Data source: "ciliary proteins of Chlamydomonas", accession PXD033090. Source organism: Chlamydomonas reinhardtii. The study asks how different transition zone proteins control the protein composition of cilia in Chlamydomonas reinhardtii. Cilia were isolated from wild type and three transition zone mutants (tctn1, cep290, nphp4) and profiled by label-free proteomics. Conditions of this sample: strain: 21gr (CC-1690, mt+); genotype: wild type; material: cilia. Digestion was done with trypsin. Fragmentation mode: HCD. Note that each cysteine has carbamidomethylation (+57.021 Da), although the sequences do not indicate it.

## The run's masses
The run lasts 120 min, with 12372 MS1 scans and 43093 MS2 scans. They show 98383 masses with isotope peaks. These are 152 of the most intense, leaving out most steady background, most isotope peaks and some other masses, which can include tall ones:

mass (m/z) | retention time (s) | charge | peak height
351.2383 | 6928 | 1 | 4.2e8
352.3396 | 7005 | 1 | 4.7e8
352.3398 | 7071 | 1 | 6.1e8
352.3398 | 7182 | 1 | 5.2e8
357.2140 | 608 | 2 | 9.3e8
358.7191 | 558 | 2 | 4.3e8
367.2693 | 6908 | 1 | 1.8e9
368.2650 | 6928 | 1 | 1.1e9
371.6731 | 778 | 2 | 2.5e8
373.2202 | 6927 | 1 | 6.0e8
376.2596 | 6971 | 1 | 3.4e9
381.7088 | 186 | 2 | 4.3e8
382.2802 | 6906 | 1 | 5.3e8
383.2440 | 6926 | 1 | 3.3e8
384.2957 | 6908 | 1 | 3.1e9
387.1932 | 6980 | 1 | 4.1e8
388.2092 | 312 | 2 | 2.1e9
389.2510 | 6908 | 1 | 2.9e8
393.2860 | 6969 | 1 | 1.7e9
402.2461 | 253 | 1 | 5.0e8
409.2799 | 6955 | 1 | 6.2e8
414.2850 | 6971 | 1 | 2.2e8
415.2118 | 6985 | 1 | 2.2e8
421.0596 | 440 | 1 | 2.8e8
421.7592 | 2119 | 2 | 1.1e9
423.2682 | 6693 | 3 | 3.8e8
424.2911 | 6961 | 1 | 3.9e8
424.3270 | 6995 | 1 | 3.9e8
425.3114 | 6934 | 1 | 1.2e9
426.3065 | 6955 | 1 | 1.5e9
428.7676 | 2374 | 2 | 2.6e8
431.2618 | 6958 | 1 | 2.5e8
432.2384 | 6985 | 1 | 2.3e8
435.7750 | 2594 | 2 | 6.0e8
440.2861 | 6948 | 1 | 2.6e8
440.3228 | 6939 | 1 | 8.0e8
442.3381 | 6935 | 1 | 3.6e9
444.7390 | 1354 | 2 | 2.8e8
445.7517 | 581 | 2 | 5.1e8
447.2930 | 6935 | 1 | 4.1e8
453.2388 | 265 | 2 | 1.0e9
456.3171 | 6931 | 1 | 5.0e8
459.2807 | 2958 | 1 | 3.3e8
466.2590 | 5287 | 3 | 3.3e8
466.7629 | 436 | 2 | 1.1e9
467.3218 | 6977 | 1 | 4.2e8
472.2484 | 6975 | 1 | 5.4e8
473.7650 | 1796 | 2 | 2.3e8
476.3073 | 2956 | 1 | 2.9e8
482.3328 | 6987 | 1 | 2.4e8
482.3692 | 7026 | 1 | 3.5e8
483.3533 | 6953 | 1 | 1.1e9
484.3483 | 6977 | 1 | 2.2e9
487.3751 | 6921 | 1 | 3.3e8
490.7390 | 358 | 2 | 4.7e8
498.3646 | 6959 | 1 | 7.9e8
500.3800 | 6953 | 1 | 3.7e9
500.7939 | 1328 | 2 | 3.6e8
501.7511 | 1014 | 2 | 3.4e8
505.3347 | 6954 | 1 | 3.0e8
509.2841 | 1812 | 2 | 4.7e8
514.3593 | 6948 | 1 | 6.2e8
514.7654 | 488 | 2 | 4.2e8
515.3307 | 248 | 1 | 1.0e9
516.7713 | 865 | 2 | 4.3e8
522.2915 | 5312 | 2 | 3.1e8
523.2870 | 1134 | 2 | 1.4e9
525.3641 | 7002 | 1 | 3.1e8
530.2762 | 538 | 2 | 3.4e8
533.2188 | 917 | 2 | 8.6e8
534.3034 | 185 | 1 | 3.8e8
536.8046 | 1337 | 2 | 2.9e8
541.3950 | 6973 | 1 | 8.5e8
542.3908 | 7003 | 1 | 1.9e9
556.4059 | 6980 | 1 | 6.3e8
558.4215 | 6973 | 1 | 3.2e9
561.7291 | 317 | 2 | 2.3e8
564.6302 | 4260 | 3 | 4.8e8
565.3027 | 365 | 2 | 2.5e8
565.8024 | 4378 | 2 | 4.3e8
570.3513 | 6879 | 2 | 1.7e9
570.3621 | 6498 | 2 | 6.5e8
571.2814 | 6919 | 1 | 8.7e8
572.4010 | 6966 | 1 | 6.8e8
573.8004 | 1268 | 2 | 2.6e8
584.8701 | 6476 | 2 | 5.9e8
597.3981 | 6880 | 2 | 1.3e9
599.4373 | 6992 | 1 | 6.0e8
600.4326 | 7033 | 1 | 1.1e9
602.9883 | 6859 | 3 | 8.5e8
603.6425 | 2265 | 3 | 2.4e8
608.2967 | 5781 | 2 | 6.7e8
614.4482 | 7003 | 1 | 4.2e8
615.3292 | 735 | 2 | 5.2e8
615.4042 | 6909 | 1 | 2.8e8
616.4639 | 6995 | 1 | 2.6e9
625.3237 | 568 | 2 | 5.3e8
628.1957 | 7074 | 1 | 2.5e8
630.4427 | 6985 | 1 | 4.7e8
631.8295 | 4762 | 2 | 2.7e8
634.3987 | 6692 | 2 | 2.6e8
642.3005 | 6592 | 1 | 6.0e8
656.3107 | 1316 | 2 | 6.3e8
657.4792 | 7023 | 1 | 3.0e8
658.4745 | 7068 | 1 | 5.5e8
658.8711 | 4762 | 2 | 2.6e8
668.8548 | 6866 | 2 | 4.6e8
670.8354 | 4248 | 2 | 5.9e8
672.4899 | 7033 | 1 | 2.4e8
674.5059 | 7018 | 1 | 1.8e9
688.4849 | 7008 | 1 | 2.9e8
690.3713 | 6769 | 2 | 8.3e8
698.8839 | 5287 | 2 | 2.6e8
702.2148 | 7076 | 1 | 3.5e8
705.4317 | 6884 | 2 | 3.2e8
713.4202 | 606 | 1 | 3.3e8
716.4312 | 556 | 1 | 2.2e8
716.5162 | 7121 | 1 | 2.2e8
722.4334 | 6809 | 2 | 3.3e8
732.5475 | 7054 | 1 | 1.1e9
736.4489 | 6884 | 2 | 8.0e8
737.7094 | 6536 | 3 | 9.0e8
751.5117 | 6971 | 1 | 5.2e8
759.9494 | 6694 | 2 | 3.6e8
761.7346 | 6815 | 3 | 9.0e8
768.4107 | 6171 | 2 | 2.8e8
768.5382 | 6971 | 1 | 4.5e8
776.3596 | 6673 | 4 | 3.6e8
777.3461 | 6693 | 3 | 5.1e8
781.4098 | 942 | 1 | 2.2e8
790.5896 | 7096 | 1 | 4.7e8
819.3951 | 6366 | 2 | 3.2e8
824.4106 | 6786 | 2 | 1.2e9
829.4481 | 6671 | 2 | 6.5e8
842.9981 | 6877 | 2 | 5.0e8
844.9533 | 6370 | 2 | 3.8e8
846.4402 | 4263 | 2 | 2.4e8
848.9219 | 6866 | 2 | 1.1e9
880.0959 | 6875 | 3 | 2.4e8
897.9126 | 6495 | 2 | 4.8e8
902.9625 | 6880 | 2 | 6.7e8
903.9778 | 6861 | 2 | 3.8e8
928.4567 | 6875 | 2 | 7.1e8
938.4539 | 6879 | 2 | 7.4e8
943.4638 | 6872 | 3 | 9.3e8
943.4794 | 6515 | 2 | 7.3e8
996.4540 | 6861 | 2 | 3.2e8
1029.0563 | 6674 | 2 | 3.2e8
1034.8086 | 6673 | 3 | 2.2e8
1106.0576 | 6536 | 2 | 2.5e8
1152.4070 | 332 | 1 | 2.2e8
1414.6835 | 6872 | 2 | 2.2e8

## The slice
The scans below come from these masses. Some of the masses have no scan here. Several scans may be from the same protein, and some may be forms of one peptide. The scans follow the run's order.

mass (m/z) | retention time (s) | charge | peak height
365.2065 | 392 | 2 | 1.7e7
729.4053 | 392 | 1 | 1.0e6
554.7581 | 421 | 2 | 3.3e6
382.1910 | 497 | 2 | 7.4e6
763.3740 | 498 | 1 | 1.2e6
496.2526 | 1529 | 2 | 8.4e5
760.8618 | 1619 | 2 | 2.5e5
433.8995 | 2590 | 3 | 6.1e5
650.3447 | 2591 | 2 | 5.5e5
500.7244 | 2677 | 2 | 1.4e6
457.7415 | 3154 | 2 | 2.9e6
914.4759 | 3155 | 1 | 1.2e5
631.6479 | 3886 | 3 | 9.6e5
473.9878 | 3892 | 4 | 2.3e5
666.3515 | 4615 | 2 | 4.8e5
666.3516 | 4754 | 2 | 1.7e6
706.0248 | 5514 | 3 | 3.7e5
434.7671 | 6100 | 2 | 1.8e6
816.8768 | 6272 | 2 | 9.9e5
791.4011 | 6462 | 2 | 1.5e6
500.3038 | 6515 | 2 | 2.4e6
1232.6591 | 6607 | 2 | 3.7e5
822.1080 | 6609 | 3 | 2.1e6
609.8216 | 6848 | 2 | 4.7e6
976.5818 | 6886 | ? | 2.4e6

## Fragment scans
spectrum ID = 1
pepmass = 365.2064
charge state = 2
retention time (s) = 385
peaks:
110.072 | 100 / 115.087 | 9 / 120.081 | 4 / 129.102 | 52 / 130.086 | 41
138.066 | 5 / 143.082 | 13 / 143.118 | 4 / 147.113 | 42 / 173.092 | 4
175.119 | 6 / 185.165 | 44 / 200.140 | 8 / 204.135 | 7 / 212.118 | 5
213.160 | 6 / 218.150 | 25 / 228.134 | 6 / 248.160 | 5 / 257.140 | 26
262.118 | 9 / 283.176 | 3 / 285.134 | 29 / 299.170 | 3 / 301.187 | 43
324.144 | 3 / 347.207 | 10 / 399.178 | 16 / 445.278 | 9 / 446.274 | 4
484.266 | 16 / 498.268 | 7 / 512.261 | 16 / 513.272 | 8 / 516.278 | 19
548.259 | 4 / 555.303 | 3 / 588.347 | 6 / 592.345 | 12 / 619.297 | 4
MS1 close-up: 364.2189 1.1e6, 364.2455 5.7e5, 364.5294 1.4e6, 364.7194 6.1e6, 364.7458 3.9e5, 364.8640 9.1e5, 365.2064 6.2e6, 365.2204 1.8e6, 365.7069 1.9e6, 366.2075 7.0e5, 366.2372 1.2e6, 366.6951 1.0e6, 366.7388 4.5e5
Leading candidate: HFGGIAK, 0.99
Peaks accounted for: 147.113 -> y1, 218.150 -> y2, 445.278 -> y5, 592.345 -> y6, 285.134 -> b2, 399.178 -> b4, 512.261 -> b5, 129.102 -> y1-H2O, 130.086 -> y1-NH3, 200.140 -> y2-H2O, 324.144 -> b3-H2O, 257.140 -> a2, 484.266 -> a5, 228.134 -> internal GGI, 262.118 -> internal FGG, 299.170 -> internal GGIA, 110.072 -> imm(H), 120.081 -> imm(F)

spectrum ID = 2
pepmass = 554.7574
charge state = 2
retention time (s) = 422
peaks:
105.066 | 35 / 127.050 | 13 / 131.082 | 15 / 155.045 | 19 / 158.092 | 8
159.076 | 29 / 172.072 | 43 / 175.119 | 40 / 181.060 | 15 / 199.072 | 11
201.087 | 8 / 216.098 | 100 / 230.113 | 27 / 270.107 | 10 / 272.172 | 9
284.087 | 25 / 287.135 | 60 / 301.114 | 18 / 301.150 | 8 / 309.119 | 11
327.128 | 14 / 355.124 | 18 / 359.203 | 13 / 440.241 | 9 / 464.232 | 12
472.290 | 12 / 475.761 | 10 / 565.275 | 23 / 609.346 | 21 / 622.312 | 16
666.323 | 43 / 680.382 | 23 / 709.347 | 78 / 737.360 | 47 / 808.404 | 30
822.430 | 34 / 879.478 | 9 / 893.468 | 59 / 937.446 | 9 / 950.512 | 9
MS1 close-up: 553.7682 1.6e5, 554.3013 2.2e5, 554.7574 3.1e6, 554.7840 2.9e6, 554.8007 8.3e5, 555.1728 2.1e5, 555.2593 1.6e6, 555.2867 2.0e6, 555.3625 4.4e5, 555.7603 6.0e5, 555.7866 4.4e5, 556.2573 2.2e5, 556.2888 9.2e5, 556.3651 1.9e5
Leading candidate: GNEAATTTMGR, 0.99
Peaks accounted for: 175.119 -> y1, 464.232 -> y4, 565.275 -> y5, 666.323 -> y6, 737.360 -> y7, 808.404 -> y8, 937.446 -> y9, 172.072 -> b2, 301.114 -> b3, 158.092 -> y1-NH3, 155.045 -> b2-NH3, 284.087 -> b3-NH3, 355.124 -> b4-NH3
Apparently also in the isolation window: SQAISTSTGTR/2 at m/z 554.78, with 216.098 -> b2, 287.135 -> b3, 622.312 -> y6, 709.347 -> y7, 822.430 -> y8, 893.468 -> y9

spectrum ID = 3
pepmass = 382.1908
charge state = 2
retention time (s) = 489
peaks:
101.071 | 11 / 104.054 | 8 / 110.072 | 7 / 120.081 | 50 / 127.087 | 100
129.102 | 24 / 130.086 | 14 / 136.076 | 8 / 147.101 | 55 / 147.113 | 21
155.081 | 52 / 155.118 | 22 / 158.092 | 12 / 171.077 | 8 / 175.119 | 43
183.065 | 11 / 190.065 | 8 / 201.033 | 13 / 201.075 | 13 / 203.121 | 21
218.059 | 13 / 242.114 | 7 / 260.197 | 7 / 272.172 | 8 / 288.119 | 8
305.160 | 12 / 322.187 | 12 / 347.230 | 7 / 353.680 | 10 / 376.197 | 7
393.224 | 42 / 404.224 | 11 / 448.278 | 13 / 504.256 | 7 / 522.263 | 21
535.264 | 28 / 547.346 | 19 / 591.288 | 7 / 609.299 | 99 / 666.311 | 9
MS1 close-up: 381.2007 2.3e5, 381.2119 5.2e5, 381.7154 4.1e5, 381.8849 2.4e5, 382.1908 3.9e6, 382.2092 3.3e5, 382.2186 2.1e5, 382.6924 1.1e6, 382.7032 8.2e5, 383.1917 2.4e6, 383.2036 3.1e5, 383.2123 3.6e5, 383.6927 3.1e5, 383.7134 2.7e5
Leading candidate: GPSEAFR, 0.99
Peaks accounted for: 175.119 -> y1, 322.187 -> y2, 393.224 -> y3, 522.263 -> y4, 609.299 -> y5, 353.680 -> y6^2+, 155.081 -> b2, 242.114 -> b3, 158.092 -> y1-NH3, 305.160 -> y2-NH3, 376.197 -> y3-NH3, 504.256 -> y4-H2O, 591.288 -> y5-H2O, 127.087 -> a2, 288.119 -> internal SEA, 120.081 -> imm(F)

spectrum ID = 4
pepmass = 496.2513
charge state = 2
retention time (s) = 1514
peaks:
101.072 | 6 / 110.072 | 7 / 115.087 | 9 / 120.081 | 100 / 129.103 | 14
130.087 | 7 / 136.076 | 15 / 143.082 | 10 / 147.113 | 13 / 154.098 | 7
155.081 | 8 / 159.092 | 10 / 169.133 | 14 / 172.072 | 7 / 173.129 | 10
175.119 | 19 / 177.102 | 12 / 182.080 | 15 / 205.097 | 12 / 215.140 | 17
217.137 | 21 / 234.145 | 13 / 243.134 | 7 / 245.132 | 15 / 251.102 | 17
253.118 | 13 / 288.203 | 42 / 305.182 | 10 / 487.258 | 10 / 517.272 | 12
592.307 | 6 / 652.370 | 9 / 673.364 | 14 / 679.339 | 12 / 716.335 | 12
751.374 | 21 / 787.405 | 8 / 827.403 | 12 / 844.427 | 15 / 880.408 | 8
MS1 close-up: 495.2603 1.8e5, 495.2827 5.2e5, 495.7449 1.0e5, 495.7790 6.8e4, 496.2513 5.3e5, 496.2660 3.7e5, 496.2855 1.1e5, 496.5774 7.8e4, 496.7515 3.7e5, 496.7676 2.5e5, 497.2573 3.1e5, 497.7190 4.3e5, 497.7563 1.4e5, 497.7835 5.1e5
Leading candidate: FGNGVNDLR, 0.99
Peaks accounted for: 175.119 -> y1, 288.203 -> y2, 517.272 -> y4, 673.364 -> y6, 787.405 -> y7, 844.427 -> y8, 205.097 -> b2, 827.403 -> y8-NH3, 177.102 -> a2, 172.072 -> internal GN, 120.081 -> imm(F)

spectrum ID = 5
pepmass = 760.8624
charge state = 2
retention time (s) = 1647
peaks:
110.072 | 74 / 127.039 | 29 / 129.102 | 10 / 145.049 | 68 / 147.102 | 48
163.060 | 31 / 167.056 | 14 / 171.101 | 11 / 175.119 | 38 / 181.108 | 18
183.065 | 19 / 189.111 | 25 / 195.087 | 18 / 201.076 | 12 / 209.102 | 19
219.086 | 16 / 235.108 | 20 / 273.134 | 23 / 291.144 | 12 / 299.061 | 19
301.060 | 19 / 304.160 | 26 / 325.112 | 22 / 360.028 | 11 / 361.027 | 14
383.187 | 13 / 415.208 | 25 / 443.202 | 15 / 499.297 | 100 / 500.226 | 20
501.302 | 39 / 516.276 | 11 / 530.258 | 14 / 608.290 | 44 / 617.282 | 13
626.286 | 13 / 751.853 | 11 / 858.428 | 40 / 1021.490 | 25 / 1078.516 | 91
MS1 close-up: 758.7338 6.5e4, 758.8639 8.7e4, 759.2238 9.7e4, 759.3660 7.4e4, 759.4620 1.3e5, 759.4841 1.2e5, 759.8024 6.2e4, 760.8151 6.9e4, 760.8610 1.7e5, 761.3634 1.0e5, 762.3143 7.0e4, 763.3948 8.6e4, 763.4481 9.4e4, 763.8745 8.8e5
Leading candidate: YAAHGYGALSPEER, 0.99
Peaks accounted for: 175.119 -> y1, 304.160 -> y2, 530.258 -> y4, 617.282 -> y5, 858.428 -> y8, 1021.490 -> y9, 1078.516 -> y10, 608.290 -> y11^2+, 235.108 -> b2, 443.202 -> b4, 500.226 -> b5, 415.208 -> a4, 751.853 -> parent-H2O^2+, 110.072 -> imm(H)

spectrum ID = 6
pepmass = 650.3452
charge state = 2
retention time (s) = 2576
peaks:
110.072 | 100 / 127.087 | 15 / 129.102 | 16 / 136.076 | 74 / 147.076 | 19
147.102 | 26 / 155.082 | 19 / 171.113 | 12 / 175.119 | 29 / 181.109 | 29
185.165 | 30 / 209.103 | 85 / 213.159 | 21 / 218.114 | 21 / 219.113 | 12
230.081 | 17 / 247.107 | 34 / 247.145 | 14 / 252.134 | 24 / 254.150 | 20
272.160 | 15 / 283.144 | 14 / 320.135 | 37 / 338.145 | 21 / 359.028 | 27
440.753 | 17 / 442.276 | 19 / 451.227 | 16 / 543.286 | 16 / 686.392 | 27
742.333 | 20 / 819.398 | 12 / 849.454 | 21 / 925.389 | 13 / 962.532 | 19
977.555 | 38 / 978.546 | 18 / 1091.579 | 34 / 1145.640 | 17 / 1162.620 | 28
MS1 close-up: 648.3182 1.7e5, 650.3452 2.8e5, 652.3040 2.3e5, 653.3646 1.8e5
Leading candidate: HAELYGAVAAAAR, 0.99
Peaks accounted for: 175.119 -> y1, 686.392 -> y8, 849.454 -> y9, 962.532 -> y10, 1091.579 -> y11, 1162.620 -> y12, 209.103 -> b2, 338.145 -> b3, 451.227 -> b4, 320.135 -> b3-H2O, 181.109 -> a2, 171.113 -> internal AV, 110.072 -> imm(H), 136.076 -> imm(Y)

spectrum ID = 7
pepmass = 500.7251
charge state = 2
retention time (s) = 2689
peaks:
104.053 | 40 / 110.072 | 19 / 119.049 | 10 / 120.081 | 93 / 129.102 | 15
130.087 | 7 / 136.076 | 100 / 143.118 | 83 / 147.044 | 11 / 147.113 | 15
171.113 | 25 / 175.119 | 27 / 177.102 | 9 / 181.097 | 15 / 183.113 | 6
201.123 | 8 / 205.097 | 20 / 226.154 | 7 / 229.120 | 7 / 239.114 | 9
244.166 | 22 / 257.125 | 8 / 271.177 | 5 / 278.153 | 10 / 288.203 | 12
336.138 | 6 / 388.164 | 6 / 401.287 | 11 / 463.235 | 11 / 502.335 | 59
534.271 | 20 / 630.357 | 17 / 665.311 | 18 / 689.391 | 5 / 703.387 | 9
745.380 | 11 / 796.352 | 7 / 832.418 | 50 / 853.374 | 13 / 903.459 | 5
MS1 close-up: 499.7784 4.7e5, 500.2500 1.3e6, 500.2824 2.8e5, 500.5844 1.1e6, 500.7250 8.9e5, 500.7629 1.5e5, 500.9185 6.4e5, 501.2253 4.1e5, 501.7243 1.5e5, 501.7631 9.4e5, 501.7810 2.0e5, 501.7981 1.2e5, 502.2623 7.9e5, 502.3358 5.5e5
Leading candidate: FGMMAGQMK, 0.99
Peaks accounted for: 147.113 -> y1, 278.153 -> y2, 463.235 -> y4, 534.271 -> y5, 665.311 -> y6, 796.352 -> y7, 853.374 -> y8, 205.097 -> b2, 336.138 -> b3, 129.102 -> y1-H2O, 130.087 -> y1-NH3, 177.102 -> a2, 257.125 -> internal AGQ, 388.164 -> internal MAGQ, 104.053 -> imm(M), 120.081 -> imm(F)

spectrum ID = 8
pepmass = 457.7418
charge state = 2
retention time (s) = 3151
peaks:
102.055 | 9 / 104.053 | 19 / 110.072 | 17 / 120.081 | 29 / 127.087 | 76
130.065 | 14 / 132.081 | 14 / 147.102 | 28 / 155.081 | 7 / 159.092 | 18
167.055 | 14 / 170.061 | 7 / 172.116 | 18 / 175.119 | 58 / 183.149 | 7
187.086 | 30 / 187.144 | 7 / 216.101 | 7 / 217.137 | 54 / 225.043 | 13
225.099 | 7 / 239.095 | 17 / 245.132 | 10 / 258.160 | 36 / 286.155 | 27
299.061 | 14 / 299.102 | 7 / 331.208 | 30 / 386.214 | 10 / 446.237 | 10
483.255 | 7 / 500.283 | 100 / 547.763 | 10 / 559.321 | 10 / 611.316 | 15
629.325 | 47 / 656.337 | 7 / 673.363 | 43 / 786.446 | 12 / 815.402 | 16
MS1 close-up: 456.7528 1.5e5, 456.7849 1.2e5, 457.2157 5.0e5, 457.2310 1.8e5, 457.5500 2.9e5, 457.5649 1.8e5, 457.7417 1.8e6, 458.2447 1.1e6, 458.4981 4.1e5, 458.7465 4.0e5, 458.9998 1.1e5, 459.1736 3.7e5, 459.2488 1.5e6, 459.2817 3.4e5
Leading candidate: VWEPLDR, 0.98
Peaks accounted for: 175.119 -> y1, 500.283 -> y4, 629.325 -> y5, 815.402 -> y6, 286.155 -> b2, 483.255 -> y4-NH3, 611.316 -> y5-H2O, 258.160 -> a2, 102.055 -> imm(E), 159.092 -> imm(W)

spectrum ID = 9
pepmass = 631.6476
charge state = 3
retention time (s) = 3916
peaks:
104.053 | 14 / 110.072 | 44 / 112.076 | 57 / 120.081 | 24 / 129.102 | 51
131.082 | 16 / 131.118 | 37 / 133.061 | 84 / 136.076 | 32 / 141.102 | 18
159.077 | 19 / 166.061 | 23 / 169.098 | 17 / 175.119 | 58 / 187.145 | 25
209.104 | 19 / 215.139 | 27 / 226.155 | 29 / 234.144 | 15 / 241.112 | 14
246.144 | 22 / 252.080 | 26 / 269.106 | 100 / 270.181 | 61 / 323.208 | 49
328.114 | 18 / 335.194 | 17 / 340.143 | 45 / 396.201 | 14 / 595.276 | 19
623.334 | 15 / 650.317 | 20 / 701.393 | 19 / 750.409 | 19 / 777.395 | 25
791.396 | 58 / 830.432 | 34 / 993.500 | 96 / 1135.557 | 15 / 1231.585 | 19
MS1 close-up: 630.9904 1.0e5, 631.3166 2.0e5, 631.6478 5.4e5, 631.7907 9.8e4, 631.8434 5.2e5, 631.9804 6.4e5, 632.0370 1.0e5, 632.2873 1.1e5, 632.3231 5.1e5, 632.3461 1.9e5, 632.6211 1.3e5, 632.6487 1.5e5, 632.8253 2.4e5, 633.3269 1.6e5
Leading candidate: MHAPPKPDDIPVMETSK, 0.90
Peaks accounted for: 234.144 -> y2, 335.194 -> y3, 595.276 -> y5, 791.396 -> y7, 396.201 -> y7^2+, 1231.585 -> y11, 777.395 -> y14^2+, 269.106 -> b2, 340.143 -> b3, 129.102 -> y1-H2O, 241.112 -> a2, 323.208 -> internal PPK, 328.114 -> internal PDD, 650.317 -> internal PPKPDD, 104.053 -> imm(M), 110.072 -> imm(H)

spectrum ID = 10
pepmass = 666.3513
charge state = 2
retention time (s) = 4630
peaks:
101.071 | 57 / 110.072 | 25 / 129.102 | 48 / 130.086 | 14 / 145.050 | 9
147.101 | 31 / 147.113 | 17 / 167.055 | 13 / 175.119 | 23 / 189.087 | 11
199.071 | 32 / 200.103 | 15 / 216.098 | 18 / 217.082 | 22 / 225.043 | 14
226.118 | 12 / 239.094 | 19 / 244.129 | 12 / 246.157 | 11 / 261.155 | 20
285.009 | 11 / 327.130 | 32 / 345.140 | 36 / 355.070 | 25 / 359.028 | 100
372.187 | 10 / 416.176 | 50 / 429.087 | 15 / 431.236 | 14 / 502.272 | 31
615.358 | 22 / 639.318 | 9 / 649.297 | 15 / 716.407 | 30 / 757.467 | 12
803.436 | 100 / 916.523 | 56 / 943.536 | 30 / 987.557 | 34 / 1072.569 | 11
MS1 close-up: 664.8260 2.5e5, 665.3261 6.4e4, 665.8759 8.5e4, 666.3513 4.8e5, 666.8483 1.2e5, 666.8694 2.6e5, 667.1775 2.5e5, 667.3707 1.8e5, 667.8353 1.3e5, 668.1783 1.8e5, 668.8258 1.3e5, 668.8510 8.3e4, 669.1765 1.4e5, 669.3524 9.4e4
Leading candidate: DTQALSTLANAAR, 0.99
Peaks accounted for: 175.119 -> y1, 246.157 -> y2, 431.236 -> y4, 502.272 -> y5, 615.358 -> y6, 716.407 -> y7, 803.436 -> y8, 916.523 -> y9, 987.557 -> y10, 217.082 -> b2, 345.140 -> b3, 416.176 -> b4, 199.071 -> b2-H2O, 327.130 -> b3-H2O, 189.087 -> a2, 200.103 -> internal QA, 101.071 -> imm(Q)

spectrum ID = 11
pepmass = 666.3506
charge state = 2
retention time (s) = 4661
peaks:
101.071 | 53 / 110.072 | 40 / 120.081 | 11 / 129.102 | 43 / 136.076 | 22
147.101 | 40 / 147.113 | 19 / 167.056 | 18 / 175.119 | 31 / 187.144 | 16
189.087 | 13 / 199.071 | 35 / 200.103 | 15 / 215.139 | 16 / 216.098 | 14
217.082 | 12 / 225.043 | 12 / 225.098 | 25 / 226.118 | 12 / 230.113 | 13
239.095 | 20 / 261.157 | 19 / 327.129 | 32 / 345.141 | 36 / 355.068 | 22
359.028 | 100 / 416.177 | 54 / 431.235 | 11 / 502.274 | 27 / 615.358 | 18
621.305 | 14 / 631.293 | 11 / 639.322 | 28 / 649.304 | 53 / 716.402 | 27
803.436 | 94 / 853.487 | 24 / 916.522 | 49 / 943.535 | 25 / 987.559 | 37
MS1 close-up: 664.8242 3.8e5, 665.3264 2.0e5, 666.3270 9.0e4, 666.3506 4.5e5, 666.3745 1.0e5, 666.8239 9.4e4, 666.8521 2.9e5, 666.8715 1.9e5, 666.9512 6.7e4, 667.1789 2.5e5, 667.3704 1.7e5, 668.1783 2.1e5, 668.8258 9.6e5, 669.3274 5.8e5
Same precursor as scan 10. Recurring here: scan 10's y1, y4, y5, y6, y7, y8, y9 and y10.
Leading candidate: DTQALSTLANAAR, 0.99
Peaks accounted for: 175.119 -> y1, 431.235 -> y4, 502.274 -> y5, 615.358 -> y6, 716.402 -> y7, 803.436 -> y8, 916.522 -> y9, 987.559 -> y10, 217.082 -> b2, 345.141 -> b3, 416.177 -> b4, 199.071 -> b2-H2O, 327.129 -> b3-H2O, 189.087 -> a2, 187.144 -> internal TL-CO, 200.103 -> internal QA, 215.139 -> internal TL, 230.113 -> internal TQ, 101.071 -> imm(Q)

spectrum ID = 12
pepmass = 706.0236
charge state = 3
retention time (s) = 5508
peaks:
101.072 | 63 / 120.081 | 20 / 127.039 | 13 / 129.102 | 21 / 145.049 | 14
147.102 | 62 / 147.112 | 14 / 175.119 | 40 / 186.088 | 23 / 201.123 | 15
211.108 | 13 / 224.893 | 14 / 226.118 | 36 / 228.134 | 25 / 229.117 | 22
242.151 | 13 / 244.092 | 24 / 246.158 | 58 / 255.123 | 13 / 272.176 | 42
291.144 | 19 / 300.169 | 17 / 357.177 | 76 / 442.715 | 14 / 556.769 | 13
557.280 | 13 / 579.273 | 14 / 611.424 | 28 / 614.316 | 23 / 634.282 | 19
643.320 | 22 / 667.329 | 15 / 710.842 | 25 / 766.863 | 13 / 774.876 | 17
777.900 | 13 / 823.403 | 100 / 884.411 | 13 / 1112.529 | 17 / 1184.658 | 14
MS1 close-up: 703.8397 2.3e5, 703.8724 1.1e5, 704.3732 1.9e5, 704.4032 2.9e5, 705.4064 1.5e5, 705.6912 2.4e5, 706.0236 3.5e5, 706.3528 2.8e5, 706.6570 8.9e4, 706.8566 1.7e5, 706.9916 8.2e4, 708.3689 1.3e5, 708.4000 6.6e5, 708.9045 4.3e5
Leading candidate: LDQLPQSGCCGCKPLLLR at M+1, 0.90
Peaks accounted for: 175.119 -> y1, 611.424 -> y5, 667.329 -> y11^2+, 710.842 -> y12^2+, 774.876 -> y13^2+, 823.403 -> y14^2+, 229.117 -> b2, 357.177 -> b3, 211.108 -> b2-H2O, 201.123 -> a2, 101.072 -> imm(Q)

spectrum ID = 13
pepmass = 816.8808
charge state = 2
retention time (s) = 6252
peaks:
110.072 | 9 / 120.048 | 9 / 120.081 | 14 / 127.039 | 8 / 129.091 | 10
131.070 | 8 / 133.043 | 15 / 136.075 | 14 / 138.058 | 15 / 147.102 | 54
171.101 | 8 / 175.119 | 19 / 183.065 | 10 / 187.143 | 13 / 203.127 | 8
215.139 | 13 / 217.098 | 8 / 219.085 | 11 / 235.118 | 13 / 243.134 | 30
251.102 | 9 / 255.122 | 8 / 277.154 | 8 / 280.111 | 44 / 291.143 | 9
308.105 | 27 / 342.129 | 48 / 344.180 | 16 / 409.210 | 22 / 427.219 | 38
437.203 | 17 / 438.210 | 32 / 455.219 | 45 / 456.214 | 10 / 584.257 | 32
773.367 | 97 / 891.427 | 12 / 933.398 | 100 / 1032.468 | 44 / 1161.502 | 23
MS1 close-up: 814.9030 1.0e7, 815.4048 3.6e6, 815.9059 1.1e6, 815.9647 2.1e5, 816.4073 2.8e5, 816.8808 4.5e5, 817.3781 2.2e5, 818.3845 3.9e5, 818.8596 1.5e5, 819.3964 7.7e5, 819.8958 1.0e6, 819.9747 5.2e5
Leading candidate: QETLEVCPSNNWR, 0.90
Peaks accounted for: 175.119 -> y1, 773.367 -> y6, 933.398 -> y7, 1032.468 -> y8, 1161.502 -> y9, 342.129 -> b3-NH3, 584.257 -> b5-NH3, 187.143 -> internal TL-CO, 215.139 -> internal TL, 243.134 -> internal LE, 344.180 -> internal ETL, 133.043 -> imm(C(cam))

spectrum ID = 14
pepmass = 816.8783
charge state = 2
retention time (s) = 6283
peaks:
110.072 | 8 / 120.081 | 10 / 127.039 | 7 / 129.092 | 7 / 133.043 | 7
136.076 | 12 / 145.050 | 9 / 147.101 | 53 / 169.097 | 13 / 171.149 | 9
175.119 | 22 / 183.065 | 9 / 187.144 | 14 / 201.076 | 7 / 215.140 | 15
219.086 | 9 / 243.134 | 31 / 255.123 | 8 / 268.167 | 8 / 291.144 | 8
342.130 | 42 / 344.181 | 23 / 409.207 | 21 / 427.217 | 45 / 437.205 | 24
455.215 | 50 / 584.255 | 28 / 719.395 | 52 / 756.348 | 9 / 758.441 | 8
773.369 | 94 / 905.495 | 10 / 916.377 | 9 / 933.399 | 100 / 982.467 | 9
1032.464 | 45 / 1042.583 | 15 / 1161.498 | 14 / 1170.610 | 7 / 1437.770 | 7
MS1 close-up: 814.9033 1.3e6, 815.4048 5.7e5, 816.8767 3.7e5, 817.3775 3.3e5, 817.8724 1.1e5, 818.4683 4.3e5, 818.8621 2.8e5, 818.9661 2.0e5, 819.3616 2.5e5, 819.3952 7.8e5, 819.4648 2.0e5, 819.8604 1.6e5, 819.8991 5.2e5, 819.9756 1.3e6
The same precursor as scan 13. Shared peaks include that scan's y1, y6, y7, y8 and y9.
Leading candidate: QETLEVCPSNNWR, 0.90
Peaks accounted for: 175.119 -> y1, 773.369 -> y6, 933.399 -> y7, 1032.464 -> y8, 1161.498 -> y9, 756.348 -> y6-NH3, 916.377 -> y7-NH3, 342.130 -> b3-NH3, 455.215 -> b4-NH3, 584.255 -> b5-NH3, 187.144 -> internal TL-CO, 215.140 -> internal TL, 243.134 -> internal LE, 344.181 -> internal ETL, 133.043 -> imm(C(cam))

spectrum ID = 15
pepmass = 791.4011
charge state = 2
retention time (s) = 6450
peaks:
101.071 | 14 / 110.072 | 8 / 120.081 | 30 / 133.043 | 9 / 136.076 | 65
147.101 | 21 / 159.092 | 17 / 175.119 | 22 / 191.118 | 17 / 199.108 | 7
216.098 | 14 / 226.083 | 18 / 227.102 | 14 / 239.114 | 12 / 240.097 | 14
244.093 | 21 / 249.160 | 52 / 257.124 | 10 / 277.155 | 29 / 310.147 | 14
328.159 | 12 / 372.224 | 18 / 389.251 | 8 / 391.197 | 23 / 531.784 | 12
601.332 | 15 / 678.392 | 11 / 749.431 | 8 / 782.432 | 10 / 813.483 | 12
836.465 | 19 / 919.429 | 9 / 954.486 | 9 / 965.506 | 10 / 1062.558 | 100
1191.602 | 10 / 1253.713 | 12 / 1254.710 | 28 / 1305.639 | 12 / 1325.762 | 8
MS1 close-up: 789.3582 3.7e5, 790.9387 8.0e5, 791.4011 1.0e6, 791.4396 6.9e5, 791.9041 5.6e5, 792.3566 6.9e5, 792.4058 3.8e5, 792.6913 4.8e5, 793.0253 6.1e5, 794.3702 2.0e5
Leading candidate: YLNEPESATAFLAR, 0.99
Peaks accounted for: 175.119 -> y1, 678.392 -> y6, 749.431 -> y7, 836.465 -> y8, 965.506 -> y9, 1062.558 -> y10, 531.784 -> y10^2+, 1191.602 -> y11, 1305.639 -> y12, 277.155 -> b2, 391.197 -> b3, 249.160 -> a2, 199.108 -> internal EP-CO, 216.098 -> internal NE-CO, 226.083 -> internal NE-H2O, 227.102 -> internal EP, 244.093 -> internal NE, 120.081 -> imm(F), 136.076 -> imm(Y)
Apparently also in the isolation window: QQAPETIIVPDTLR/2 at m/z 790.94, with 257.124 -> b2, 328.159 -> b3, 389.251 -> y3, 601.332 -> y5, 813.483 -> y7, 1253.713 -> y11

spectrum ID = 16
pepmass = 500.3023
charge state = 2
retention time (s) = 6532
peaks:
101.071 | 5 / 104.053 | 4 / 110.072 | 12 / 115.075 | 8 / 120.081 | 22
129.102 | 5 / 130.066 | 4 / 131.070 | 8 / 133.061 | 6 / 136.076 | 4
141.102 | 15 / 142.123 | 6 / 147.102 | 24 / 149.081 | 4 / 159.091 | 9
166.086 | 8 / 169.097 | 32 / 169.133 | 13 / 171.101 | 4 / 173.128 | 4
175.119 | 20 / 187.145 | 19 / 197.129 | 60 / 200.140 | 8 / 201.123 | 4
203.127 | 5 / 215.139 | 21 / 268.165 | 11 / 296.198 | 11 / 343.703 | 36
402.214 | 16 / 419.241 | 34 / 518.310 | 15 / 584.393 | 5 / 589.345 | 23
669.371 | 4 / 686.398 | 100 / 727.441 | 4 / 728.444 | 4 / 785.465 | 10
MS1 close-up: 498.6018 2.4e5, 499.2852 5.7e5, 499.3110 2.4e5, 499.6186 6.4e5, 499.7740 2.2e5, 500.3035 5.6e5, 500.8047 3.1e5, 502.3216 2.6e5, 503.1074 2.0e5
Leading candidate: LTVPAVPFR, 0.99
Peaks accounted for: 175.119 -> y1, 419.241 -> y3, 518.310 -> y4, 589.345 -> y5, 686.398 -> y6, 343.703 -> y6^2+, 785.465 -> y7, 215.139 -> b2, 402.214 -> y3-NH3, 669.371 -> y6-NH3, 197.129 -> b2-H2O, 296.198 -> b3-H2O, 187.145 -> a2, 141.102 -> internal PA-CO, 169.097 -> internal PA, 173.128 -> internal TV-CO, 201.123 -> internal TV, 268.165 -> internal VPA, 120.081 -> imm(F)

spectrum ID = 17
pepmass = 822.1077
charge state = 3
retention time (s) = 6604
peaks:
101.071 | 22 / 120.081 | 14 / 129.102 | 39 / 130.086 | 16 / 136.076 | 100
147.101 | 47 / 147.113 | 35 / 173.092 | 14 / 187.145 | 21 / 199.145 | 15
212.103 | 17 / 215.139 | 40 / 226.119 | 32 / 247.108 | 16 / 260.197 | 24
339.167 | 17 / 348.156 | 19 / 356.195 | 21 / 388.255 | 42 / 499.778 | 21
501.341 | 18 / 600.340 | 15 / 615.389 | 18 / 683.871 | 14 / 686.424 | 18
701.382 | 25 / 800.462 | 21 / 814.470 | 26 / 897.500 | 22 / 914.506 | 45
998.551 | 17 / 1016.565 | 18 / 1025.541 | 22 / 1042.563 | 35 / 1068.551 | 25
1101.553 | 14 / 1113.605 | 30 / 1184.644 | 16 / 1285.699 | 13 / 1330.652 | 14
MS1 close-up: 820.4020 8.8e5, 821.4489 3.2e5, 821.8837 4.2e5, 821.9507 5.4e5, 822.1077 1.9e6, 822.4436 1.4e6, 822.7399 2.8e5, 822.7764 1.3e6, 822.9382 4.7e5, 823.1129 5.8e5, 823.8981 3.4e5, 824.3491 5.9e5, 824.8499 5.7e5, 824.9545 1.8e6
Leading candidate: KDLTATALTTYTAAQNNANLGALK, 0.99
Peaks accounted for: 147.113 -> y1, 260.197 -> y2, 388.255 -> y4, 501.341 -> y5, 615.389 -> y6, 686.424 -> y7, 800.462 -> y8, 914.506 -> y9, 1042.563 -> y10, 1113.605 -> y11, 1184.644 -> y12, 1285.699 -> y13, 701.382 -> b7, 814.470 -> b8, 1016.565 -> b10, 129.102 -> y1-H2O, 130.086 -> y1-NH3, 1025.541 -> y10-NH3, 226.119 -> b2-H2O, 897.500 -> b9-H2O, 998.551 -> b10-H2O, 499.778 -> b10-H2O^2+, 173.092 -> internal TA, 187.145 -> internal LT-CO, 215.139 -> internal LT, 356.195 -> internal ANLG, 101.071 -> imm(Q), 136.076 -> imm(Y)

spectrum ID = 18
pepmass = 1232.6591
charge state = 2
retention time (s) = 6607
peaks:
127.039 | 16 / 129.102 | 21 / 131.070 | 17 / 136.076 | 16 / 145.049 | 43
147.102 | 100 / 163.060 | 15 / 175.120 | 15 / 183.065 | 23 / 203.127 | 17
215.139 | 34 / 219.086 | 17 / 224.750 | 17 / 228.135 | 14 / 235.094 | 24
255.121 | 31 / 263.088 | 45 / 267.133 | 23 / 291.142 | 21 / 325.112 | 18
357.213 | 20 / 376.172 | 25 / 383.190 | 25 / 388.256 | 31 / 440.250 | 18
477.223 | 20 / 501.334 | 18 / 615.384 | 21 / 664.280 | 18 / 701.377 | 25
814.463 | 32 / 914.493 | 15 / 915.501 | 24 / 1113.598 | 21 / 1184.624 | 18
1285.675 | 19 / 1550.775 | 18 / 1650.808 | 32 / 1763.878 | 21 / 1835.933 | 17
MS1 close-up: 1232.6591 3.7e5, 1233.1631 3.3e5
Same neutral mass as scan 17, in a different charge state and at about the same time. Shared peaks include that scan's b8, y4, y5, y6, y9, y11, y12 and y13.
Leading candidate: KDLTATALTTYTAAQNNANLGALK, 0.90
Peaks accounted for: 388.256 -> y4, 501.334 -> y5, 615.384 -> y6, 914.493 -> y9, 1113.598 -> y11, 1184.624 -> y12, 1285.675 -> y13, 1650.808 -> y16, 357.213 -> b3, 701.377 -> b7, 814.463 -> b8, 915.501 -> b9, 1550.775 -> b15, 129.102 -> y1-H2O, 440.250 -> b4-H2O, 136.076 -> imm(Y)

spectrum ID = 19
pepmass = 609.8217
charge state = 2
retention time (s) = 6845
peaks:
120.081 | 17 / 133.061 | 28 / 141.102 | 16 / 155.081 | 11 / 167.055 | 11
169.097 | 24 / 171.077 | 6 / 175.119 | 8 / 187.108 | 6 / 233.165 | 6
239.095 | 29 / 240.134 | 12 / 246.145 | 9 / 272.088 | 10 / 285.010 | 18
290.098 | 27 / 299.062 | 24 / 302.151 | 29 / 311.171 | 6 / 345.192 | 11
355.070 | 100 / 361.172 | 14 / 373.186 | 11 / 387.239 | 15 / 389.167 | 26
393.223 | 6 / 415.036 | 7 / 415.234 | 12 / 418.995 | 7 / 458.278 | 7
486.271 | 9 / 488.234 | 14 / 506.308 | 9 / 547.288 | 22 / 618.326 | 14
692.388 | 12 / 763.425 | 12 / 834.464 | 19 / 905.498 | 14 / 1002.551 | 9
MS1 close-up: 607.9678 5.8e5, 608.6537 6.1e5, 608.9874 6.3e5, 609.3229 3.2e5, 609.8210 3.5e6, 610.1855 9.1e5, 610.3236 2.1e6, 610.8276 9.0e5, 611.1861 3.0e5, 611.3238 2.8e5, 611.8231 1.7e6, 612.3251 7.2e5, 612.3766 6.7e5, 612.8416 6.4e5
Leading candidate: TDPAAAWLAFR, 0.90
Peaks accounted for: 175.119 -> y1, 393.223 -> y3, 506.308 -> y4, 692.388 -> y5, 763.425 -> y6, 834.464 -> y7, 905.498 -> y8, 1002.551 -> y9, 120.081 -> imm(F)

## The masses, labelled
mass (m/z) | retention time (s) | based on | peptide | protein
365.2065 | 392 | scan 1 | HFGGIAK | NAD(P)H dehydrogenase (quinone) (A8I0H0)
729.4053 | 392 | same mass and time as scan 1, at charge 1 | HFGGIAK | NAD(P)H dehydrogenase (quinone) (A8I0H0)
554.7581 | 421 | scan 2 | GNEAATTTMGR | EF-hand domain-containing protein (A0A2K3DEV8)
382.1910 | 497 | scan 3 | GPSEAFR | Uncharacterized protein (A0A2K3DQR9)
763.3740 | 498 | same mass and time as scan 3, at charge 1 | GPSEAFR | Uncharacterized protein (A0A2K3DQR9)
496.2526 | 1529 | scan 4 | FGNGVNDLR | Uncharacterized protein (A0A2K3DQR9)
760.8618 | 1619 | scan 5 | YAAHGYGALSPEER | EF-hand domain-containing protein (A0A2K3DEV8)
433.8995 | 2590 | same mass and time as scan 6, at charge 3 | HAELYGAVAAAAR | EF-hand domain-containing protein (A0A2K3DEV8)
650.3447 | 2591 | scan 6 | HAELYGAVAAAAR | EF-hand domain-containing protein (A0A2K3DEV8)
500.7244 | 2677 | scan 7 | FGMMAGQMK | NAD(P)H dehydrogenase (quinone) (A8I0H0)
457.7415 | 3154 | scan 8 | VWEPLDR | Uncharacterized protein (A0A2K3DQR9)
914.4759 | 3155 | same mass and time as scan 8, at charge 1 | VWEPLDR | Uncharacterized protein (A0A2K3DQR9)
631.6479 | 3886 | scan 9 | MHAPPKPDDIPVMETSK | NAD(P)H dehydrogenase (quinone) (A8I0H0)
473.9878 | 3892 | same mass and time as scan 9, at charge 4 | MHAPPKPDDIPVMETSK | NAD(P)H dehydrogenase (quinone) (A8I0H0)
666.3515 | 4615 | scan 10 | DTQALSTLANAAR | Uncharacterized protein (A0A2K3DQR9)
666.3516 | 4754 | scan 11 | DTQALSTLANAAR | Uncharacterized protein (A0A2K3DQR9)
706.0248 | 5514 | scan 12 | LDQLPQSGCCGCKPLLLR at M+1 | Uncharacterized protein (A0A2K3DQR9)
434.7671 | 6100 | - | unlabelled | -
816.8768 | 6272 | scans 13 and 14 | QETLEVCPSNNWR | Uncharacterized protein (A0A2K3DQR9)
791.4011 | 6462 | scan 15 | YLNEPESATAFLAR | EF-hand domain-containing protein (A0A2K3DEV8)
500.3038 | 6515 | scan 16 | LTVPAVPFR | EF-hand domain-containing protein (A0A2K3DEV8)
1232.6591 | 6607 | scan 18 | KDLTATALTTYTAAQNNANLGALK | Uncharacterized protein (A0A2K3DQR9)
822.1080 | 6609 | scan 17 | KDLTATALTTYTAAQNNANLGALK | Uncharacterized protein (A0A2K3DQR9)
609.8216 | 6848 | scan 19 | TDPAAAWLAFR | EF-hand domain-containing protein (A0A2K3DEV8)
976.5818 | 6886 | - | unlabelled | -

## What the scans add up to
- Scans 1, 7 and 9: 3 peptides of NAD(P)H dehydrogenase (quinone) (CHLRE_10g456000v5, A8I0H0). These scans cover residues 128-144, 159-167 and 269-275 of its 279 residues.
- Scans 2, 5, 6, 15, 16 and 19: 6 peptides of EF-hand domain-containing protein (CHLRE_09g399215v5, A0A2K3DEV8). These scans cover residues 166-176, 370-382, 562-575, 770-783, 1059-1069 and 1117-1125 of its 1356 residues.
- Scans 3, 4, 8, 10, 11, 12, 13, 14, 17 and 18: 7 peptides of Uncharacterized protein (CHLRE_06g298500v5, A0A2K3DQR9). These scans cover residues 14-26, 33-39, 148-154, 327-339, 481-504, 635-643 and 881-898 of its 1019 residues.